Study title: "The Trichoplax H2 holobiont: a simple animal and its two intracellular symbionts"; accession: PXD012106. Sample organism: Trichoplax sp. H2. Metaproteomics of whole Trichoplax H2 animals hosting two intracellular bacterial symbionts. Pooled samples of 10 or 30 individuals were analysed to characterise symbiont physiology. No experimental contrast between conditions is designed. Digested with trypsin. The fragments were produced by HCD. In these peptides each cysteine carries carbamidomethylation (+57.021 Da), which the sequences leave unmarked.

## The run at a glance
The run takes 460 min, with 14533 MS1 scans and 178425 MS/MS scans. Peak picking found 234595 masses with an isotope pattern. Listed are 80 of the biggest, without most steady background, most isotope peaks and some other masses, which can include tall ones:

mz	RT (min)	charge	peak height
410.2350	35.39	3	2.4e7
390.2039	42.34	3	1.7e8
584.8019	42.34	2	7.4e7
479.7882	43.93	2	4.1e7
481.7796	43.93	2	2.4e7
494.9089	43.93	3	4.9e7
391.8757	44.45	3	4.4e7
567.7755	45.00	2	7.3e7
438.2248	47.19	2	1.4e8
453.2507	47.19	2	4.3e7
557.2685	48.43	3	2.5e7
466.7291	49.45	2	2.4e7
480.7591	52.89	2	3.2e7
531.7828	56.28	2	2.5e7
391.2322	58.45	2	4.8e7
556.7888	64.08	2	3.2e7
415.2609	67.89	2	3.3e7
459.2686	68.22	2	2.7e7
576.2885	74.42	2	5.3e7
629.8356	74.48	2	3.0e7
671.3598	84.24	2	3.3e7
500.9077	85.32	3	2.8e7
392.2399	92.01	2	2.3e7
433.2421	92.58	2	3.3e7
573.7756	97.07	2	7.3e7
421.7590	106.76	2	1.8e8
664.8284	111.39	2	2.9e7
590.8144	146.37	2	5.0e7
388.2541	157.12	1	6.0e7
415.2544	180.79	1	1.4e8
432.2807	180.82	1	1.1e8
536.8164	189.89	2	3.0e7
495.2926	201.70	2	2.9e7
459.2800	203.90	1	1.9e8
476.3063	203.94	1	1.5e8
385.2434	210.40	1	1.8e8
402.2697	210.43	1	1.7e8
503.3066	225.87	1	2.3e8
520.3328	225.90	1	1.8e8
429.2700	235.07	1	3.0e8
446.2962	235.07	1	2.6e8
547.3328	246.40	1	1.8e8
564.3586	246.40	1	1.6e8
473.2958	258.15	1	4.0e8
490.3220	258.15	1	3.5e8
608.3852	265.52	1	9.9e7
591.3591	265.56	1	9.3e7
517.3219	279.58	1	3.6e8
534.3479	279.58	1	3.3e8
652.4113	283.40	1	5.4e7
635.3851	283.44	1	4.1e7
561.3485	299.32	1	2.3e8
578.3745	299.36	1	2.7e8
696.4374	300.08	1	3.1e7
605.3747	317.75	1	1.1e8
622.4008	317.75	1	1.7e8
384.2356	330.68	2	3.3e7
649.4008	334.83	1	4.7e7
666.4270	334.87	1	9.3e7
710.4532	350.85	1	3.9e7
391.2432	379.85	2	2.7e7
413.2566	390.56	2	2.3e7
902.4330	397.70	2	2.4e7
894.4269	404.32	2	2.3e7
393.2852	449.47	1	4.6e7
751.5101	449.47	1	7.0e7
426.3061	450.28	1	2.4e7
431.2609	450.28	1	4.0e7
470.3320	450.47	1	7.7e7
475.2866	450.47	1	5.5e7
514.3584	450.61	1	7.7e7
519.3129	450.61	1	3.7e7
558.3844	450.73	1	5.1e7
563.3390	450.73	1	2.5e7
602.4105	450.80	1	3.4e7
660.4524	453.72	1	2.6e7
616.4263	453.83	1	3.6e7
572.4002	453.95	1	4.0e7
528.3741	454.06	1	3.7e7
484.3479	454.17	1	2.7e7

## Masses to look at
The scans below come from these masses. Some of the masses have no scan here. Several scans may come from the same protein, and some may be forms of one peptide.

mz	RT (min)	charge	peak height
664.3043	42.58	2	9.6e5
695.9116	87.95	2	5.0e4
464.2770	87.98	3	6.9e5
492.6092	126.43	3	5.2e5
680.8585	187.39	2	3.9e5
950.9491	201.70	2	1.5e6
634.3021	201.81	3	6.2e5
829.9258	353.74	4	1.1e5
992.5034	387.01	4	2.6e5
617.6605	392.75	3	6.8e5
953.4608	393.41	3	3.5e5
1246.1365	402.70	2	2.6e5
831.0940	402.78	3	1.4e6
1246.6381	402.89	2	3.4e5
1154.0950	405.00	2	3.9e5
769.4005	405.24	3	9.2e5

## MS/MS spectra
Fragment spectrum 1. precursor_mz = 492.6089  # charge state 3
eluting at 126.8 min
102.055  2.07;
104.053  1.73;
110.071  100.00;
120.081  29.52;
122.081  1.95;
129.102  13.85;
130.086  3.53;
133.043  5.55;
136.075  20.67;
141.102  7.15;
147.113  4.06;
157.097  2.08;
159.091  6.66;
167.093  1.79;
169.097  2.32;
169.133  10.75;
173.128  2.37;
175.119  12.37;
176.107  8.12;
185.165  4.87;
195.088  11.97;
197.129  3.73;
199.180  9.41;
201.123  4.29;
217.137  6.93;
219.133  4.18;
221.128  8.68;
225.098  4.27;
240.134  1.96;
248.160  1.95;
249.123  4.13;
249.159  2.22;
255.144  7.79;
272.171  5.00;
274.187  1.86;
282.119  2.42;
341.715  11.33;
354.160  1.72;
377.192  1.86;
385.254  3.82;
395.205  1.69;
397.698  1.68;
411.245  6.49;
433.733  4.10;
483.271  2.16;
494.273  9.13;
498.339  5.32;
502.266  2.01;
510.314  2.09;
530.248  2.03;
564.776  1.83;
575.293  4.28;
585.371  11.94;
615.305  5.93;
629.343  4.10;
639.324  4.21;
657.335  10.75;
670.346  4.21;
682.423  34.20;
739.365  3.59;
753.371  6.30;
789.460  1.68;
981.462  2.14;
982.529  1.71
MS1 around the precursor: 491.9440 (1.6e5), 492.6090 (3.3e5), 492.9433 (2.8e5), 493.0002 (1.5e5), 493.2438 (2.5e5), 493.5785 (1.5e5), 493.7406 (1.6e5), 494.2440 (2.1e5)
Top hit: HGSIVYHPSILPR (confident, 99%)
Protein: 10-formyltetrahydrofolate dehydrogenase (TRIADDRAFT_37496, B3RUH8, Trichoplax adhaerens)
Assignments: imm. H 110.07, imm. Y 136.08, a2 167.09, int(SI-28) 173.13, y1 175.12, b2 195.09, int(SI) 201.12, y2-17 255.14, y2 272.17, b3 282.12, y6(2+) 341.72, b4-18 377.19, y3 385.25, b4 395.21, b7(2+) 397.70, b5 494.27, y4 498.34, y5 585.37, a6 629.34, b6-18 639.32, b6 657.34, y6 682.42

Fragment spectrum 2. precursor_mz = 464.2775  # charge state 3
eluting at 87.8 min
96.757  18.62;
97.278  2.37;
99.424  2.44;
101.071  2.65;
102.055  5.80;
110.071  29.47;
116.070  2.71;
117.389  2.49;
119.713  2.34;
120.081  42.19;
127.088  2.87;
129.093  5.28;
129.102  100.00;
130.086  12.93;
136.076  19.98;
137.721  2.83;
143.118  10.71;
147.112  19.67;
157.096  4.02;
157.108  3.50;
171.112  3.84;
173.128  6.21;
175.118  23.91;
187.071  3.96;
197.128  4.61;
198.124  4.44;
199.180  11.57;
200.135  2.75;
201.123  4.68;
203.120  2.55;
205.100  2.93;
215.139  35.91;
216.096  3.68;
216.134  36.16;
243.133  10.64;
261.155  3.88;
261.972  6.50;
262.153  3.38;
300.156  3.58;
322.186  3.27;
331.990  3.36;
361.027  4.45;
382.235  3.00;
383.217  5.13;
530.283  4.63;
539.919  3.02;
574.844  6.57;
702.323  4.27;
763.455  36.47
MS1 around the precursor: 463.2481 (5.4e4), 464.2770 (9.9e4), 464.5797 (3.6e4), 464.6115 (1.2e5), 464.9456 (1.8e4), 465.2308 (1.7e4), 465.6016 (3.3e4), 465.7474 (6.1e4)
Top hit: IEGLSKPAIVHAR (fairly confident, 85%); else none of these (doubtful, 15%)
Protein: 10-formyltetrahydrofolate dehydrogenase (TRIADDRAFT_37496, B3RUH8, Trichoplax adhaerens)
Assignments: imm. E 102.06, imm. H 110.07, y1-18 157.11, y1 175.12, a2 215.14, b2 243.13, b3 300.16, y7(2+) 382.24, y3 383.22, y11(2+) 574.84, y7 763.46

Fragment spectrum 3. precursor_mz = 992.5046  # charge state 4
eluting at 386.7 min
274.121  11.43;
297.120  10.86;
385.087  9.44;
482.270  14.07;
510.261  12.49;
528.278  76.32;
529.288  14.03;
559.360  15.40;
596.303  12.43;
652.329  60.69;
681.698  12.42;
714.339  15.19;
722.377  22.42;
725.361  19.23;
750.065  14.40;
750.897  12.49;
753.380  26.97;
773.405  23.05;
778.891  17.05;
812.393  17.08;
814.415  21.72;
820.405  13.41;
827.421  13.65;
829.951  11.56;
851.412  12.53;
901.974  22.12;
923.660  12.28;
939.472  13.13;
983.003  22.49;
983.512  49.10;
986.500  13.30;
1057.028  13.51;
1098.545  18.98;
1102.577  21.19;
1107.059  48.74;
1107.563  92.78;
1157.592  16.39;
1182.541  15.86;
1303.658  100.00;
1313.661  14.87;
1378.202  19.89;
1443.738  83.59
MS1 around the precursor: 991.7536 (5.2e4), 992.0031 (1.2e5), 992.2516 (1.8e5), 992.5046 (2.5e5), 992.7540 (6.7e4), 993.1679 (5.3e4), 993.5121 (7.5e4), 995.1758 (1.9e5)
Top hit: GNDKLPGAWGTIEGQQVTFYGSTIPMISNKPEGTEIK at M+3 (tentative, 55%); else none of these (tentative, 45%)
Protein: 10-formyltetrahydrofolate dehydrogenase (TRIADDRAFT_37496, B3RUH8, Trichoplax adhaerens), if the peptide is right
Assignments: b5-18 510.26, b5 528.28, y5-18 529.29, y13(2+) 722.38, b8 753.38, y7 773.41, b9 939.47, y18(2+) 983.00, y18(2+) iso1 983.51, y20-17(2+) 1098.55, y10 1102.58, y20(2+) 1107.06, y20(2+) iso1 1107.56, y13 1443.74

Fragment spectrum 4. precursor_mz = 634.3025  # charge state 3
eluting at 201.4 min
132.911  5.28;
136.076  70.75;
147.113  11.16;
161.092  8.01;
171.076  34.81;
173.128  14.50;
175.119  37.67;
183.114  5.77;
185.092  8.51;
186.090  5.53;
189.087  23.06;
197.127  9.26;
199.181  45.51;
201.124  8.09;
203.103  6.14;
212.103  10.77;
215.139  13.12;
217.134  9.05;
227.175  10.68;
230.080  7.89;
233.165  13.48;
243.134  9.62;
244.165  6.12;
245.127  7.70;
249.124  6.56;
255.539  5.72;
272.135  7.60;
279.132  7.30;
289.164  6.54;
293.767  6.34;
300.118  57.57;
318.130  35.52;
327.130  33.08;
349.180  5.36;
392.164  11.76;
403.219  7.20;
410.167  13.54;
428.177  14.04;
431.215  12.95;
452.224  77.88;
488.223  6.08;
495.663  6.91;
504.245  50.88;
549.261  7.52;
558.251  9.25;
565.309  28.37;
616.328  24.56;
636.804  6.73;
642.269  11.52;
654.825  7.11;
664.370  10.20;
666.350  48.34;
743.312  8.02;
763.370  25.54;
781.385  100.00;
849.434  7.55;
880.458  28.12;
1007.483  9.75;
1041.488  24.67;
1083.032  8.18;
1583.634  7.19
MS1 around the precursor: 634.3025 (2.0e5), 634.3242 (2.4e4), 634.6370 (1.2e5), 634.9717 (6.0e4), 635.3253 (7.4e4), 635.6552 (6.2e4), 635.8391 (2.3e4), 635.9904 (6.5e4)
Top hit: STELYPNDTVDTIYNR (confident, 99%)
Protein: 10-formyltetrahydrofolate dehydrogenase (TRIADDRAFT_37496, B3RUH8, Trichoplax adhaerens)
Assignments: imm. Y 136.08, a2 161.09, b2-18 171.08, int(TV-28) 173.13, y1 175.12, int(TV-18) 183.11, b2 189.09, int(TI-18) 197.13, int(TV) 201.12, int(PN) 212.10, int(TI) 215.14, int(ND) 230.08, int(EL) 243.13, y2-17 272.14, y2 289.16, b3-18 300.12, b3 318.13, int(PND) 327.13, a4 403.22, int(PNDT) 428.18, b4 431.22, y3 452.22, y4 565.31, int(PNDTVD) 642.27, y5 666.35, y6-18 763.37, y6 781.39, y7 880.46

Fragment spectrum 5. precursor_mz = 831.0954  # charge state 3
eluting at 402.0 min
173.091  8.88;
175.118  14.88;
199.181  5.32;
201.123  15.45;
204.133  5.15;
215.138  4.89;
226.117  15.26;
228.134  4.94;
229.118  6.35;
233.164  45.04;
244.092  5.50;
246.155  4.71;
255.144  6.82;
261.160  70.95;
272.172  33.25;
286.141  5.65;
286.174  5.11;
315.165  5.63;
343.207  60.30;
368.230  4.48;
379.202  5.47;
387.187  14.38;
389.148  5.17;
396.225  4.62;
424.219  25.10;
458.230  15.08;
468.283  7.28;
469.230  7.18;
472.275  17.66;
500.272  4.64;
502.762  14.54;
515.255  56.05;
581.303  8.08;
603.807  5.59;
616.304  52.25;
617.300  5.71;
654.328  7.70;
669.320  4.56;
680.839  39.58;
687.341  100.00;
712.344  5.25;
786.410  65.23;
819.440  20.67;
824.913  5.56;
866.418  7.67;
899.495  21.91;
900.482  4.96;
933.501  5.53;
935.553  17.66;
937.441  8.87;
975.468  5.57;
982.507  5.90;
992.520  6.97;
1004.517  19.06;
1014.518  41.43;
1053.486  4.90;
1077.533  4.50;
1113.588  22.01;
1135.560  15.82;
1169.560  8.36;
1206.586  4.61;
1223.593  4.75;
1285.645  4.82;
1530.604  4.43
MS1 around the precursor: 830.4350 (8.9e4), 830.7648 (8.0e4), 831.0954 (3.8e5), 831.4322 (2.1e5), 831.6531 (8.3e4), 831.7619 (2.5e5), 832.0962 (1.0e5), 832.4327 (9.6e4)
Top hit: FLYPQGINAMATAVDLVATGDAPR (confident, 99%)
Protein: 10-formyltetrahydrofolate dehydrogenase (TRIADDRAFT_37496, B3RUH8, Trichoplax adhaerens)
Assignments: int(AT) 173.09, y1 175.12, int(DL-28) 201.12, int(PQ) 226.12, int(IN) 228.13, int(DL) 229.12, a2 233.16, int(GDA) 244.09, y2-17 255.14, b2 261.16, y2 272.17, int(AVD) 286.14, y3 343.21, int(TAVD) 387.19, a3 396.23, b3 424.22, y4 458.23, y5 515.26, int(PQGINA) 581.30, y6 616.30, y7 687.34, y8 786.41, b7 819.44, y9 899.50, b9 1004.52, y10 1014.52, y11 1113.59, b10 1135.56, b11 1206.59

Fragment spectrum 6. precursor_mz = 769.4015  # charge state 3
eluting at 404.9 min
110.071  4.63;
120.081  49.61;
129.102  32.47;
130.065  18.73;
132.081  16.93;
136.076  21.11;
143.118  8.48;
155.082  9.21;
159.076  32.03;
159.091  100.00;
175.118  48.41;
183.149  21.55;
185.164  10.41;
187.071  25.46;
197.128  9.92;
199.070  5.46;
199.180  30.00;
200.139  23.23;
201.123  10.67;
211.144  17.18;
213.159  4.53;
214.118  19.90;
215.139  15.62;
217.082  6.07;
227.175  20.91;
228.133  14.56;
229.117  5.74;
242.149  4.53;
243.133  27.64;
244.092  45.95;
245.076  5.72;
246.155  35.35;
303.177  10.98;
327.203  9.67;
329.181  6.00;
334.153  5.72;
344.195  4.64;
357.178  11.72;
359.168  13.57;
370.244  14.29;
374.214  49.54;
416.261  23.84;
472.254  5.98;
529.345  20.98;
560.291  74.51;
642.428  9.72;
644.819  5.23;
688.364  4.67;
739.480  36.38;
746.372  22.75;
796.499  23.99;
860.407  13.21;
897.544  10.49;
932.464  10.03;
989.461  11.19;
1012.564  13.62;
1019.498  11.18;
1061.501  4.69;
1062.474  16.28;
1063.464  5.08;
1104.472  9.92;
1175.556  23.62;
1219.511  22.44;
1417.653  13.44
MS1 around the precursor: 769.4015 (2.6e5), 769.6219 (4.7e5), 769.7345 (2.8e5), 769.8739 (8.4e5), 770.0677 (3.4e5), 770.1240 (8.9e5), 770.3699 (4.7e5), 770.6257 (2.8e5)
Top hit: AGFTIFWADDGLDTGPILLQR (fairly confident, 90%)
Protein: 10-formyltetrahydrofolate dehydrogenase (TRIADDRAFT_37496, B3RUH8, Trichoplax adhaerens)
Assignments: imm. F 120.08, imm. W 159.09, y1 175.12, y2 303.18, b4-18 359.17, y6(2+) 370.24, y3 416.26, b5-18 472.25, y4 529.35, y5 642.43, y6 739.48, y7 796.50, y8 897.54

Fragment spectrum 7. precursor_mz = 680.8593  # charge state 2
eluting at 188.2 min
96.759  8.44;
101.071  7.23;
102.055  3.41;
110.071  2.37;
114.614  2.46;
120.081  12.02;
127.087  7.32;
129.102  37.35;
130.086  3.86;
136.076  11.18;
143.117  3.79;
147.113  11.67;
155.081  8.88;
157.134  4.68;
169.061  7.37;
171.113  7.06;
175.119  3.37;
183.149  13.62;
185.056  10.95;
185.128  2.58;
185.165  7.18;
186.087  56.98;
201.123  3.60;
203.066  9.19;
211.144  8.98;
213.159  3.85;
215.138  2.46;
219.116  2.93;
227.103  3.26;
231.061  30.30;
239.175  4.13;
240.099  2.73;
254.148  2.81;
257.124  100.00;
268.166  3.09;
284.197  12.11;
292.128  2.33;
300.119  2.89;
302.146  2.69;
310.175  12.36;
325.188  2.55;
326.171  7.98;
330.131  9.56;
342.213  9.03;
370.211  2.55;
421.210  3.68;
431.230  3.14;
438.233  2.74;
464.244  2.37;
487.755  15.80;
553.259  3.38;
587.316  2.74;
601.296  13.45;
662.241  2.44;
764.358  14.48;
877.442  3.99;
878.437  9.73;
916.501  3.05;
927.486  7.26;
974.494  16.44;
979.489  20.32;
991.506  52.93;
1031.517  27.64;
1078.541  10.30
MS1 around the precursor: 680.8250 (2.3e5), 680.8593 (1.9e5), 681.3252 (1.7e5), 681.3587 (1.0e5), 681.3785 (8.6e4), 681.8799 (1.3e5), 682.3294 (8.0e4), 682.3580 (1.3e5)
Top hit: GQAIPEVLNEYK (confident, 99%)
Protein: 10-formyltetrahydrofolate dehydrogenase (TRIADDRAFT_37496, B3RUH8, Trichoplax adhaerens)
Assignments: imm. Q 101.07, imm. E 102.06, y1-18 129.10, y1-17 130.09, imm. Y 136.08, y1 147.11, int(AI-28) 157.13, b2-17 169.06, int(IP-28) 183.15, int(AI) 185.13, int(VL-28) 185.17, b2 186.09, int(IP) 211.14, int(VL) 213.16, int(PE) 227.10, b3-17 240.10, b3 257.12, y2 310.18, int(PEV) 326.17, a4 342.21, b4 370.21, y3-18 421.21, y4 553.26, y8 991.51
Probably co-isolated: DDVGPLYYQYK (2+), giving b2 231.06, b3 330.13, y3 438.23, y4 601.30, y5 764.36, y6 877.44, y7 974.49, y8 1031.52

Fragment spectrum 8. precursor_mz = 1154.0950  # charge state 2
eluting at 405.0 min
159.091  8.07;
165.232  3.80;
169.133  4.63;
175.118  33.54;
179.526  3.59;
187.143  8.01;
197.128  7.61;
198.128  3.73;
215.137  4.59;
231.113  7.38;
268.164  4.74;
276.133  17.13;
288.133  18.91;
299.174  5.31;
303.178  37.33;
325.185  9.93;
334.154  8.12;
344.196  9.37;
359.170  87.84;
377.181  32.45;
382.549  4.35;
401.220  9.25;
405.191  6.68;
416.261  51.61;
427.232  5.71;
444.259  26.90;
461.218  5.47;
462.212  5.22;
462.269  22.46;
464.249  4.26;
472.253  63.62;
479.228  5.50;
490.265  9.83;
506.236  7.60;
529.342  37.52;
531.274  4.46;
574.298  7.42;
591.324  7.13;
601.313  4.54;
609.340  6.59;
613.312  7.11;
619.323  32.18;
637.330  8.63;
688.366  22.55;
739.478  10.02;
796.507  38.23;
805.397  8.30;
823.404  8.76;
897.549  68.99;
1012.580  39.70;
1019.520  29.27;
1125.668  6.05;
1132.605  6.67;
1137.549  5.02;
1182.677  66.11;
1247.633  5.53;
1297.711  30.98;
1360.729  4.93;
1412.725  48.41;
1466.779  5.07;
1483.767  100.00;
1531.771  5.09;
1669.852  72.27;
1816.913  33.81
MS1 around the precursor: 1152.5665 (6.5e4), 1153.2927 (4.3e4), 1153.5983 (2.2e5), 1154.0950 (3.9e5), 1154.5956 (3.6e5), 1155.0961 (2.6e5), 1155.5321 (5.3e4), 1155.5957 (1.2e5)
Top hit: AGFTIFWADDGLDTGPILLQR at M+1 (confident, 99%)
Protein: 10-formyltetrahydrofolate dehydrogenase (TRIADDRAFT_37496, B3RUH8, Trichoplax adhaerens)
Assignments: imm. W 159.09, y1 175.12, int(TI-28) 187.14, int(TI-18) 197.13, int(TI) 215.14, int(GPI) 268.16, b3 276.13, y2 303.18, int(FW) 334.15, b4-18 359.17, b4 377.18, int(FWA) 405.19, y3 416.26, a5 462.27, b5-18 472.25, b5 490.27, y4 529.34, a6 609.34, b6-18 619.32, b6 637.33, y6 739.48, y7 796.51, b7-18 805.40, b7 823.40, y8 897.55, y9 1012.58, y10 1125.67, y11 1182.68, y12 1297.71, y13 1412.73, y14 1483.77, y15 1669.85, y16 1816.91

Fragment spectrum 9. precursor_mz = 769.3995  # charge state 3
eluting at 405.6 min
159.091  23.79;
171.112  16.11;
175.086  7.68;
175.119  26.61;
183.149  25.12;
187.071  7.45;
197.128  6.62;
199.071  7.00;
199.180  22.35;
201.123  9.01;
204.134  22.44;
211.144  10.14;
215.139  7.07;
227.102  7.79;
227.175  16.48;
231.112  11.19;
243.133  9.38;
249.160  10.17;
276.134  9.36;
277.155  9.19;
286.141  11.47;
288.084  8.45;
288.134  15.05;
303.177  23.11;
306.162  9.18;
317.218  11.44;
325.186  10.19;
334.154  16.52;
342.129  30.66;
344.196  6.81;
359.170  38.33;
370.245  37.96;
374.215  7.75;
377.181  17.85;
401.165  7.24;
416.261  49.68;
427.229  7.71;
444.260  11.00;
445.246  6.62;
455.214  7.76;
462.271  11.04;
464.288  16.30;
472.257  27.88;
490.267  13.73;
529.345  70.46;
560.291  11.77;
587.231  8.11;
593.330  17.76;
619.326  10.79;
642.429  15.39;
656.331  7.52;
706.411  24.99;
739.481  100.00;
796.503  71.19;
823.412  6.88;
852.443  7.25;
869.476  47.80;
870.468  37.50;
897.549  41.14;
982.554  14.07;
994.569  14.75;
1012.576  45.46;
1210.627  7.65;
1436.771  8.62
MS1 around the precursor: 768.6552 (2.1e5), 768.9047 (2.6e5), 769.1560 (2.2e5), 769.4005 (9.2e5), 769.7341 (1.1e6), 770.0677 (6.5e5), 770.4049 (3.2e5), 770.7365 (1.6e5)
The same precursor as scan 6. Recurring here: that scan's y2, y3, y4, y5, y6, y6(2+), y7 and y8.
Top hit: AGFTIFWADDGLDTGPILLQR (confident, 99%)
Protein: 10-formyltetrahydrofolate dehydrogenase (TRIADDRAFT_37496, B3RUH8, Trichoplax adhaerens)
Assignments: imm. W 159.09, int(GL) 171.11, y1 175.12, int(PI-28) 183.15, int(AD) 187.07, int(TI-18) 197.13, int(IL-28) 199.18, int(PI) 211.14, int(TI) 215.14, int(IL) 227.18, b3 276.13, int(DGL) 286.14, int(DDG) 288.08, y2 303.18, int(FW-28) 306.16, int(FW) 334.15, b4-18 359.17, y6(2+) 370.25, b4 377.18, int(DDGL) 401.17, y3 416.26, a5 462.27, b5-18 472.26, b5 490.27, y4 529.35, b6-18 619.33, y5 642.43, y6 739.48, y7 796.50, b7 823.41, y8 897.55, y9-18 994.57, y9 1012.58

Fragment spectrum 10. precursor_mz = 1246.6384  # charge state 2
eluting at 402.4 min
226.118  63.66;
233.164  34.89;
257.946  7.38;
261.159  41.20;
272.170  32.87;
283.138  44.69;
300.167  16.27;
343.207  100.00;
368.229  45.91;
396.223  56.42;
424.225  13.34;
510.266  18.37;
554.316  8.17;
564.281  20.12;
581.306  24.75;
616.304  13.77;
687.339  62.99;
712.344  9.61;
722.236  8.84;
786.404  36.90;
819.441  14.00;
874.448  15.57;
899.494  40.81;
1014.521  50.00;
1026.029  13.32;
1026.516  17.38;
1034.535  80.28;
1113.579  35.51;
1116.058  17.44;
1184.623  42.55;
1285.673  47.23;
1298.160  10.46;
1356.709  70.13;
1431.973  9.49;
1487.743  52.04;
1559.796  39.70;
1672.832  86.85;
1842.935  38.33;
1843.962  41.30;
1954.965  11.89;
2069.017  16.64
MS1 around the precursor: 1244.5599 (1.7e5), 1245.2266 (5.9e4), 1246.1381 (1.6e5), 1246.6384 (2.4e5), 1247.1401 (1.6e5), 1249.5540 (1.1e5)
Top hit: FLYPQGINAMATAVDLVATGDAPR at M+1 (confident, 99%)
Protein: 10-formyltetrahydrofolate dehydrogenase (TRIADDRAFT_37496, B3RUH8, Trichoplax adhaerens)
Assignments: int(PQ) 226.12, a2 233.16, b2 261.16, y2 272.17, int(PQG) 283.14, y3 343.21, a3 396.22, b3 424.23, int(PQGIN) 510.27, int(PQGINA) 581.31, y6 616.30, y7 687.34, y8 786.40, b7 819.44, y9 899.49, y10 1014.52, y21-17(2+) 1026.03, y21(2+) 1034.54, y11 1113.58, y22(2+) 1116.06, y12 1184.62, y13 1285.67, y14 1356.71, y15 1487.74, y17 1672.83, y19 1842.94

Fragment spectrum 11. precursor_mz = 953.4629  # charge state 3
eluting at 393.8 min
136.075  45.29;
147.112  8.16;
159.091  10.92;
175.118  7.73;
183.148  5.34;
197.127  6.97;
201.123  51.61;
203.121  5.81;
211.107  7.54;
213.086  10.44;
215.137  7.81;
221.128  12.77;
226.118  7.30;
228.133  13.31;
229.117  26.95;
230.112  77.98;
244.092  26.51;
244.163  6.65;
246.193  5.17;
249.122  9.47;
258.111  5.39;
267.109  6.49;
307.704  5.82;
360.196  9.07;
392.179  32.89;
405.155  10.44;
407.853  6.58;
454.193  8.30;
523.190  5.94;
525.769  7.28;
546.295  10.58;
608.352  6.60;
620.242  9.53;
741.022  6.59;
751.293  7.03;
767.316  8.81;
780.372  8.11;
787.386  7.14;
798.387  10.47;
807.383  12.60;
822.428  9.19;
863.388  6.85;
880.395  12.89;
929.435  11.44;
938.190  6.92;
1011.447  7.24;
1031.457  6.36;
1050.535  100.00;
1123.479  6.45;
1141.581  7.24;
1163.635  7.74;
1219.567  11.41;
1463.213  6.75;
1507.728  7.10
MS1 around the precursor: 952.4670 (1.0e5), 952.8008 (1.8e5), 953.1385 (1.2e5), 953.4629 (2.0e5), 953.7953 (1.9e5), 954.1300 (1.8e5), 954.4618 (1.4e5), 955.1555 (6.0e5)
Top hit: EVGADLNVMPFCSQFIPMDVINHPK (fairly confident, 90%)
Protein: 10-formyltetrahydrofolate dehydrogenase (TRIADDRAFT_37496, B3RUH8, Trichoplax adhaerens)
Assignments: y1 147.11, a2 201.12, b2-18 211.11, int(VGA) 228.13, b2 229.12, int(GAD) 244.09, y2 244.16, int(PFC) 405.16, b5-18 454.19, int(FCSQ) 523.19, y9(2+) 525.77, y5 608.35, int(PFCSQ) 620.24, int(PFCSQF) 767.32, b8-18 780.37, b8 798.39, y7 822.43, b9 929.44, y9 1050.54, y10 1163.64

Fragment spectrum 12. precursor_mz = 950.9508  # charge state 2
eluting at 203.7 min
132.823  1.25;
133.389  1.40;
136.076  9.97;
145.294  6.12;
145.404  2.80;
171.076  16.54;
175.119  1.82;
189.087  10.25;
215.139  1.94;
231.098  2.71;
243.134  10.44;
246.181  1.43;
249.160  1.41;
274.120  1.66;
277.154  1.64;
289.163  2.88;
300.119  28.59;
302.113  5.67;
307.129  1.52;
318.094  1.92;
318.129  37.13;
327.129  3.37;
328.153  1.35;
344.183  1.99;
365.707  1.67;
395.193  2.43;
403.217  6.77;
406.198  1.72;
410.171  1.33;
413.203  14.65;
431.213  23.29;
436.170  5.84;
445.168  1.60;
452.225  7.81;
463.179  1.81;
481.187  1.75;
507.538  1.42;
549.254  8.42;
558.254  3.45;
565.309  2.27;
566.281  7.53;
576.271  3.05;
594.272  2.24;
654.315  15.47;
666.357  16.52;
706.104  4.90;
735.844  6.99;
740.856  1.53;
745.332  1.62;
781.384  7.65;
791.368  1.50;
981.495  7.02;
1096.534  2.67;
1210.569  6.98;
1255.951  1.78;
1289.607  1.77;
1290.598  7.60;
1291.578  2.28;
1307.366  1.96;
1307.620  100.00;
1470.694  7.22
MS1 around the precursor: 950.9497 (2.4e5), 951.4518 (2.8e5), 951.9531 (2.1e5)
The same neutral mass as scan 4, in a different charge state, but 2 min later. Shared peaks include scan 4's b3, b4, y1, y2, y3, y4, y5 and y6.
Top hit: STELYPNDTVDTIYNR (confident, 99%)
Protein: 10-formyltetrahydrofolate dehydrogenase (TRIADDRAFT_37496, B3RUH8, Trichoplax adhaerens)
Assignments: imm. Y 136.08, b2-18 171.08, y1 175.12, b2 189.09, int(TI) 215.14, int(TE) 231.10, int(EL) 243.13, int(LY-28) 249.16, int(LY) 277.15, y2 289.16, b3-18 300.12, b3 318.13, int(PND) 327.13, int(TEL) 344.18, a4 403.22, int(ELY) 406.20, b4-18 413.20, b4 431.21, y3 452.23, y4 565.31, a5 566.28, b5-18 576.27, b5 594.27, y11(2+) 654.32, y5 666.36, y12(2+) 735.84, y6 781.38, y8 981.50, y9 1096.53, y10 1210.57, y11-18 1289.61, y11-17 1290.60, y11 1307.62, y12 1470.69

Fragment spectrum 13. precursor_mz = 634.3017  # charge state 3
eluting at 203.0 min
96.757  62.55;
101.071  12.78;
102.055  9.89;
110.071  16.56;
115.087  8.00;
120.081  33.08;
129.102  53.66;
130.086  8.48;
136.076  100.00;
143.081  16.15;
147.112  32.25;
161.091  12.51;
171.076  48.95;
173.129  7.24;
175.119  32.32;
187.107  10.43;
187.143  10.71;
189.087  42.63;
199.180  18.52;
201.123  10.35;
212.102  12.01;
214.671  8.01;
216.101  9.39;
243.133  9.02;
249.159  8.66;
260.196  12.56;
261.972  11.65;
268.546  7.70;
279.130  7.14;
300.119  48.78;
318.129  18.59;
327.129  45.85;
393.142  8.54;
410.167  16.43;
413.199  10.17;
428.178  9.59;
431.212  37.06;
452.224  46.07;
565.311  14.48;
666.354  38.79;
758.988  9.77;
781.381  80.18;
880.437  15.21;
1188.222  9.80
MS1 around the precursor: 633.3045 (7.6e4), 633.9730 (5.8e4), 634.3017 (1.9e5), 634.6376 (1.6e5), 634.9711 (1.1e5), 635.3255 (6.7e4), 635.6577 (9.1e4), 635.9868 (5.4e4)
Same precursor as scan 4, but 2 min later. Shared peaks include scan 4's b2, b3, b4, y1, y3, y4, y5 and y6.
Top hit: STELYPNDTVDTIYNR (confident, 99%)
Protein: 10-formyltetrahydrofolate dehydrogenase (TRIADDRAFT_37496, B3RUH8, Trichoplax adhaerens)
Assignments: imm. E 102.06, imm. Y 136.08, a2 161.09, b2-18 171.08, int(TV-28) 173.13, y1 175.12, b2 189.09, int(TV) 201.12, int(PN) 212.10, int(EL) 243.13, b3-18 300.12, b3 318.13, int(PND) 327.13, b4-18 413.20, int(PNDT) 428.18, b4 431.21, y3 452.22, y4 565.31, y5 666.35, y6 781.38

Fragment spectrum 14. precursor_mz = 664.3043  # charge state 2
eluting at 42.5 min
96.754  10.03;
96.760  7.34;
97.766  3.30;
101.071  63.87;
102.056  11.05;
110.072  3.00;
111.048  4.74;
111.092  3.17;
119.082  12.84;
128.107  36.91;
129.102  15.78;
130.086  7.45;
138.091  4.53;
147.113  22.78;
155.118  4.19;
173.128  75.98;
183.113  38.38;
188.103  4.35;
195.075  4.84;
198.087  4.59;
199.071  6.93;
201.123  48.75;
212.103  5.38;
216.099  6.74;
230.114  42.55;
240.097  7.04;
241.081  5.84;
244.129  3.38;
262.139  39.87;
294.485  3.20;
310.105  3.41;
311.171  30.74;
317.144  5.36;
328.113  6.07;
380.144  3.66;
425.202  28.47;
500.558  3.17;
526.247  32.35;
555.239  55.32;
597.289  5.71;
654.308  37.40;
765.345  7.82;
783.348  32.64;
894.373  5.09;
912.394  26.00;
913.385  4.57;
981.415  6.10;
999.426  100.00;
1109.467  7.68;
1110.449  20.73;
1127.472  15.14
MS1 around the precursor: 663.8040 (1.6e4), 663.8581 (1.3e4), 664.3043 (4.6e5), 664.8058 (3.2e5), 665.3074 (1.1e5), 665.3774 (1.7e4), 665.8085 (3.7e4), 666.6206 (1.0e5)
Top hit: VTQSEEGATYDK (confident, 99%)
Protein: 10-formyltetrahydrofolate dehydrogenase (TRIADDRAFT_37496, B3RUH8, Trichoplax adhaerens)
Assignments: imm. Q 101.07, imm. E 102.06, y1-18 129.10, y1-17 130.09, y1 147.11, a2 173.13, b2-18 183.11, int(QS-28) 188.10, int(QS-18) 198.09, b2 201.12, int(TQ-18) 212.10, int(QS) 216.10, int(TQ) 230.11, y2-18 244.13, y2 262.14, b3-18 311.17, int(TQS) 317.14, int(TYD) 380.14, y3 425.20, y4 526.25, y10-18(2+) 555.24, y5 597.29, y6 654.31, y7-18 765.35, y7 783.35, y8 912.39, y9-18 981.42, y9 999.43, y10-18 1109.47, y10-17 1110.45

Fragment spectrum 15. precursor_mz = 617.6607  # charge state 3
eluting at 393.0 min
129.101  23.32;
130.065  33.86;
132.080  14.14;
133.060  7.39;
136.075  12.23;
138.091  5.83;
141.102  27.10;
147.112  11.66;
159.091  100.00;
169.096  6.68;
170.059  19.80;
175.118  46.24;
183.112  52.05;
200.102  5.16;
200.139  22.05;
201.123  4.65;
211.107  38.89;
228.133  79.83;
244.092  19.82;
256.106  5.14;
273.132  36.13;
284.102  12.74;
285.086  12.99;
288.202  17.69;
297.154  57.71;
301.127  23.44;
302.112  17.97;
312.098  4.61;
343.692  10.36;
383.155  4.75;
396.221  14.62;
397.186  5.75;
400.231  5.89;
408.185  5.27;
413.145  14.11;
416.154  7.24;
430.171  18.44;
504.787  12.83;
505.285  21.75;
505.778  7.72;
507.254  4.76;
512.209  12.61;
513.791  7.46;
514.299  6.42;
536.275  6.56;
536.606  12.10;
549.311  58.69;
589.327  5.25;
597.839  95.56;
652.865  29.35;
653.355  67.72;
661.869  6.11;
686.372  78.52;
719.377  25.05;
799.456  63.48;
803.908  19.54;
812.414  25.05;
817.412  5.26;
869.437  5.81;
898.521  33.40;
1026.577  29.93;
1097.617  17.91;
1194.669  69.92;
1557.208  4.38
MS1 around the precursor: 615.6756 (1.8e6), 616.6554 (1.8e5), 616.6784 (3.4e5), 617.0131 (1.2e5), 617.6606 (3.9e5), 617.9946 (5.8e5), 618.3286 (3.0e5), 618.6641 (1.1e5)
Top hit: INWDQPAQVLHNFIR (confident, 99%)
Protein: 10-formyltetrahydrofolate dehydrogenase (TRIADDRAFT_37496, B3RUH8, Trichoplax adhaerens)
Assignments: int(PA-28) 141.10, imm. W 159.09, int(PA) 169.10, y1 175.12, int(AQ) 200.10, a2 200.14, b2-17 211.11, b2 228.13, int(DQ) 244.09, int(NW-28) 273.13, y2 288.20, int(QPA) 297.15, int(NW) 301.13, int(WD) 302.11, y5(2+) 343.69, int(PAQV) 396.22, b3-17 397.19, y6(2+) 400.23, int(NWD) 416.15, int(WDQ) 430.17, y8-17(2+) 505.29, b4-17 512.21, y8(2+) 513.79, y4 549.31, y10-17(2+) 589.33, y10(2+) 597.84, y11-17(2+) 653.36, y11(2+) 661.87, y5 686.37, y12(2+) 719.38, y6 799.46, y13-17(2+) 803.91, y13(2+) 812.41, y14(2+) 869.44, y7 898.52, y8 1026.58, y9 1097.62, y10 1194.67

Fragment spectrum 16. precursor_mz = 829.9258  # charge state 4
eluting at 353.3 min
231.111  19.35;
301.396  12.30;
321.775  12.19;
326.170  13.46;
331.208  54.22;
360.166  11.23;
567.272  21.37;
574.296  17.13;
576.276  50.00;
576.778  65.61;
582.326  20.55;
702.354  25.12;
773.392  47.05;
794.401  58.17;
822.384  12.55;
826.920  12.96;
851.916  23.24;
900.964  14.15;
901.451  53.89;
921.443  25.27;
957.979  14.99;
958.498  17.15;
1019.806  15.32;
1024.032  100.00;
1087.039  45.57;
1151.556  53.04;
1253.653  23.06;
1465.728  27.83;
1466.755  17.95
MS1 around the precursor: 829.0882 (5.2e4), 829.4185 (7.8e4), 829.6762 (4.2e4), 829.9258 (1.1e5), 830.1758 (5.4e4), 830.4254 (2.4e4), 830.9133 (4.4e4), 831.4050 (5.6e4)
Top hit: QN(deam)GHEVVGVFTVPDIAGKPDPLAAQAQQDGVR at M+2 (fairly confident, 85%); else none of these (doubtful, 15%)
Protein: 10-formyltetrahydrofolate dehydrogenase (TRIADDRAFT_37496, B3RUH8, Trichoplax adhaerens)
Assignments: int(PDI) 326.17, y3 331.21, y5 574.30, b11-18(2+) 576.28, b11-18(2+) iso1 576.78, int(PDIAGK) 582.33, y6 702.35, y7 773.39, b8 822.38, y8 901.45, b9 921.44, y20(2+) 1024.03, b11-18 1151.56, y12 1253.65, y14 1465.73

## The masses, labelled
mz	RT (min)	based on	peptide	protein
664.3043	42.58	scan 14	VTQSEEGATYDK	10-formyltetrahydrofolate dehydrogenase (B3RUH8)
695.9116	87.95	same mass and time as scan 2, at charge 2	IEGLSKPAIVHAR	10-formyltetrahydrofolate dehydrogenase (B3RUH8)
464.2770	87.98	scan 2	IEGLSKPAIVHAR	10-formyltetrahydrofolate dehydrogenase (B3RUH8)
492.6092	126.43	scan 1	HGSIVYHPSILPR	10-formyltetrahydrofolate dehydrogenase (B3RUH8)
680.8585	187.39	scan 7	GQAIPEVLNEYK	10-formyltetrahydrofolate dehydrogenase (B3RUH8)
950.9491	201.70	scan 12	STELYPNDTVDTIYNR	10-formyltetrahydrofolate dehydrogenase (B3RUH8)
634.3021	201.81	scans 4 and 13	STELYPNDTVDTIYNR	10-formyltetrahydrofolate dehydrogenase (B3RUH8)
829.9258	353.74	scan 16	QN(deam)GHEVVGVFTVPDIAGKPDPLAAQAQQDGVR at M+2	10-formyltetrahydrofolate dehydrogenase (B3RUH8)
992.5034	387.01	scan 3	GNDKLPGAWGTIEGQQVTFYGSTIPMISNKPEGTEIK at M+3 (uncertain)	10-formyltetrahydrofolate dehydrogenase (B3RUH8), if the peptide is right
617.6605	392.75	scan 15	INWDQPAQVLHNFIR	10-formyltetrahydrofolate dehydrogenase (B3RUH8)
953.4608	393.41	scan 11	EVGADLNVMPFCSQFIPMDVINHPK	10-formyltetrahydrofolate dehydrogenase (B3RUH8)
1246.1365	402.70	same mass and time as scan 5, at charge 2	FLYPQGINAMATAVDLVATGDAPR	10-formyltetrahydrofolate dehydrogenase (B3RUH8)
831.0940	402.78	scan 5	FLYPQGINAMATAVDLVATGDAPR	10-formyltetrahydrofolate dehydrogenase (B3RUH8)
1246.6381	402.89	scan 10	FLYPQGINAMATAVDLVATGDAPR at M+1	10-formyltetrahydrofolate dehydrogenase (B3RUH8)
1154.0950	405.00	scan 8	AGFTIFWADDGLDTGPILLQR at M+1	10-formyltetrahydrofolate dehydrogenase (B3RUH8)
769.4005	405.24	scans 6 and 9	AGFTIFWADDGLDTGPILLQR	10-formyltetrahydrofolate dehydrogenase (B3RUH8)

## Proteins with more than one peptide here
- Scans 1, 2, 4, 5, 6, 7, 8, 9, 10, 11, 12, 13, 14, 15 and 16: 10 peptides of 10-formyltetrahydrofolate dehydrogenase (TRIADDRAFT_37496, B3RUH8, Trichoplax adhaerens). These scans cover residues 41-72, 83-132, 150-222, 232-246 and 284-296 of its 921 residues. Scan 3 may belong here too.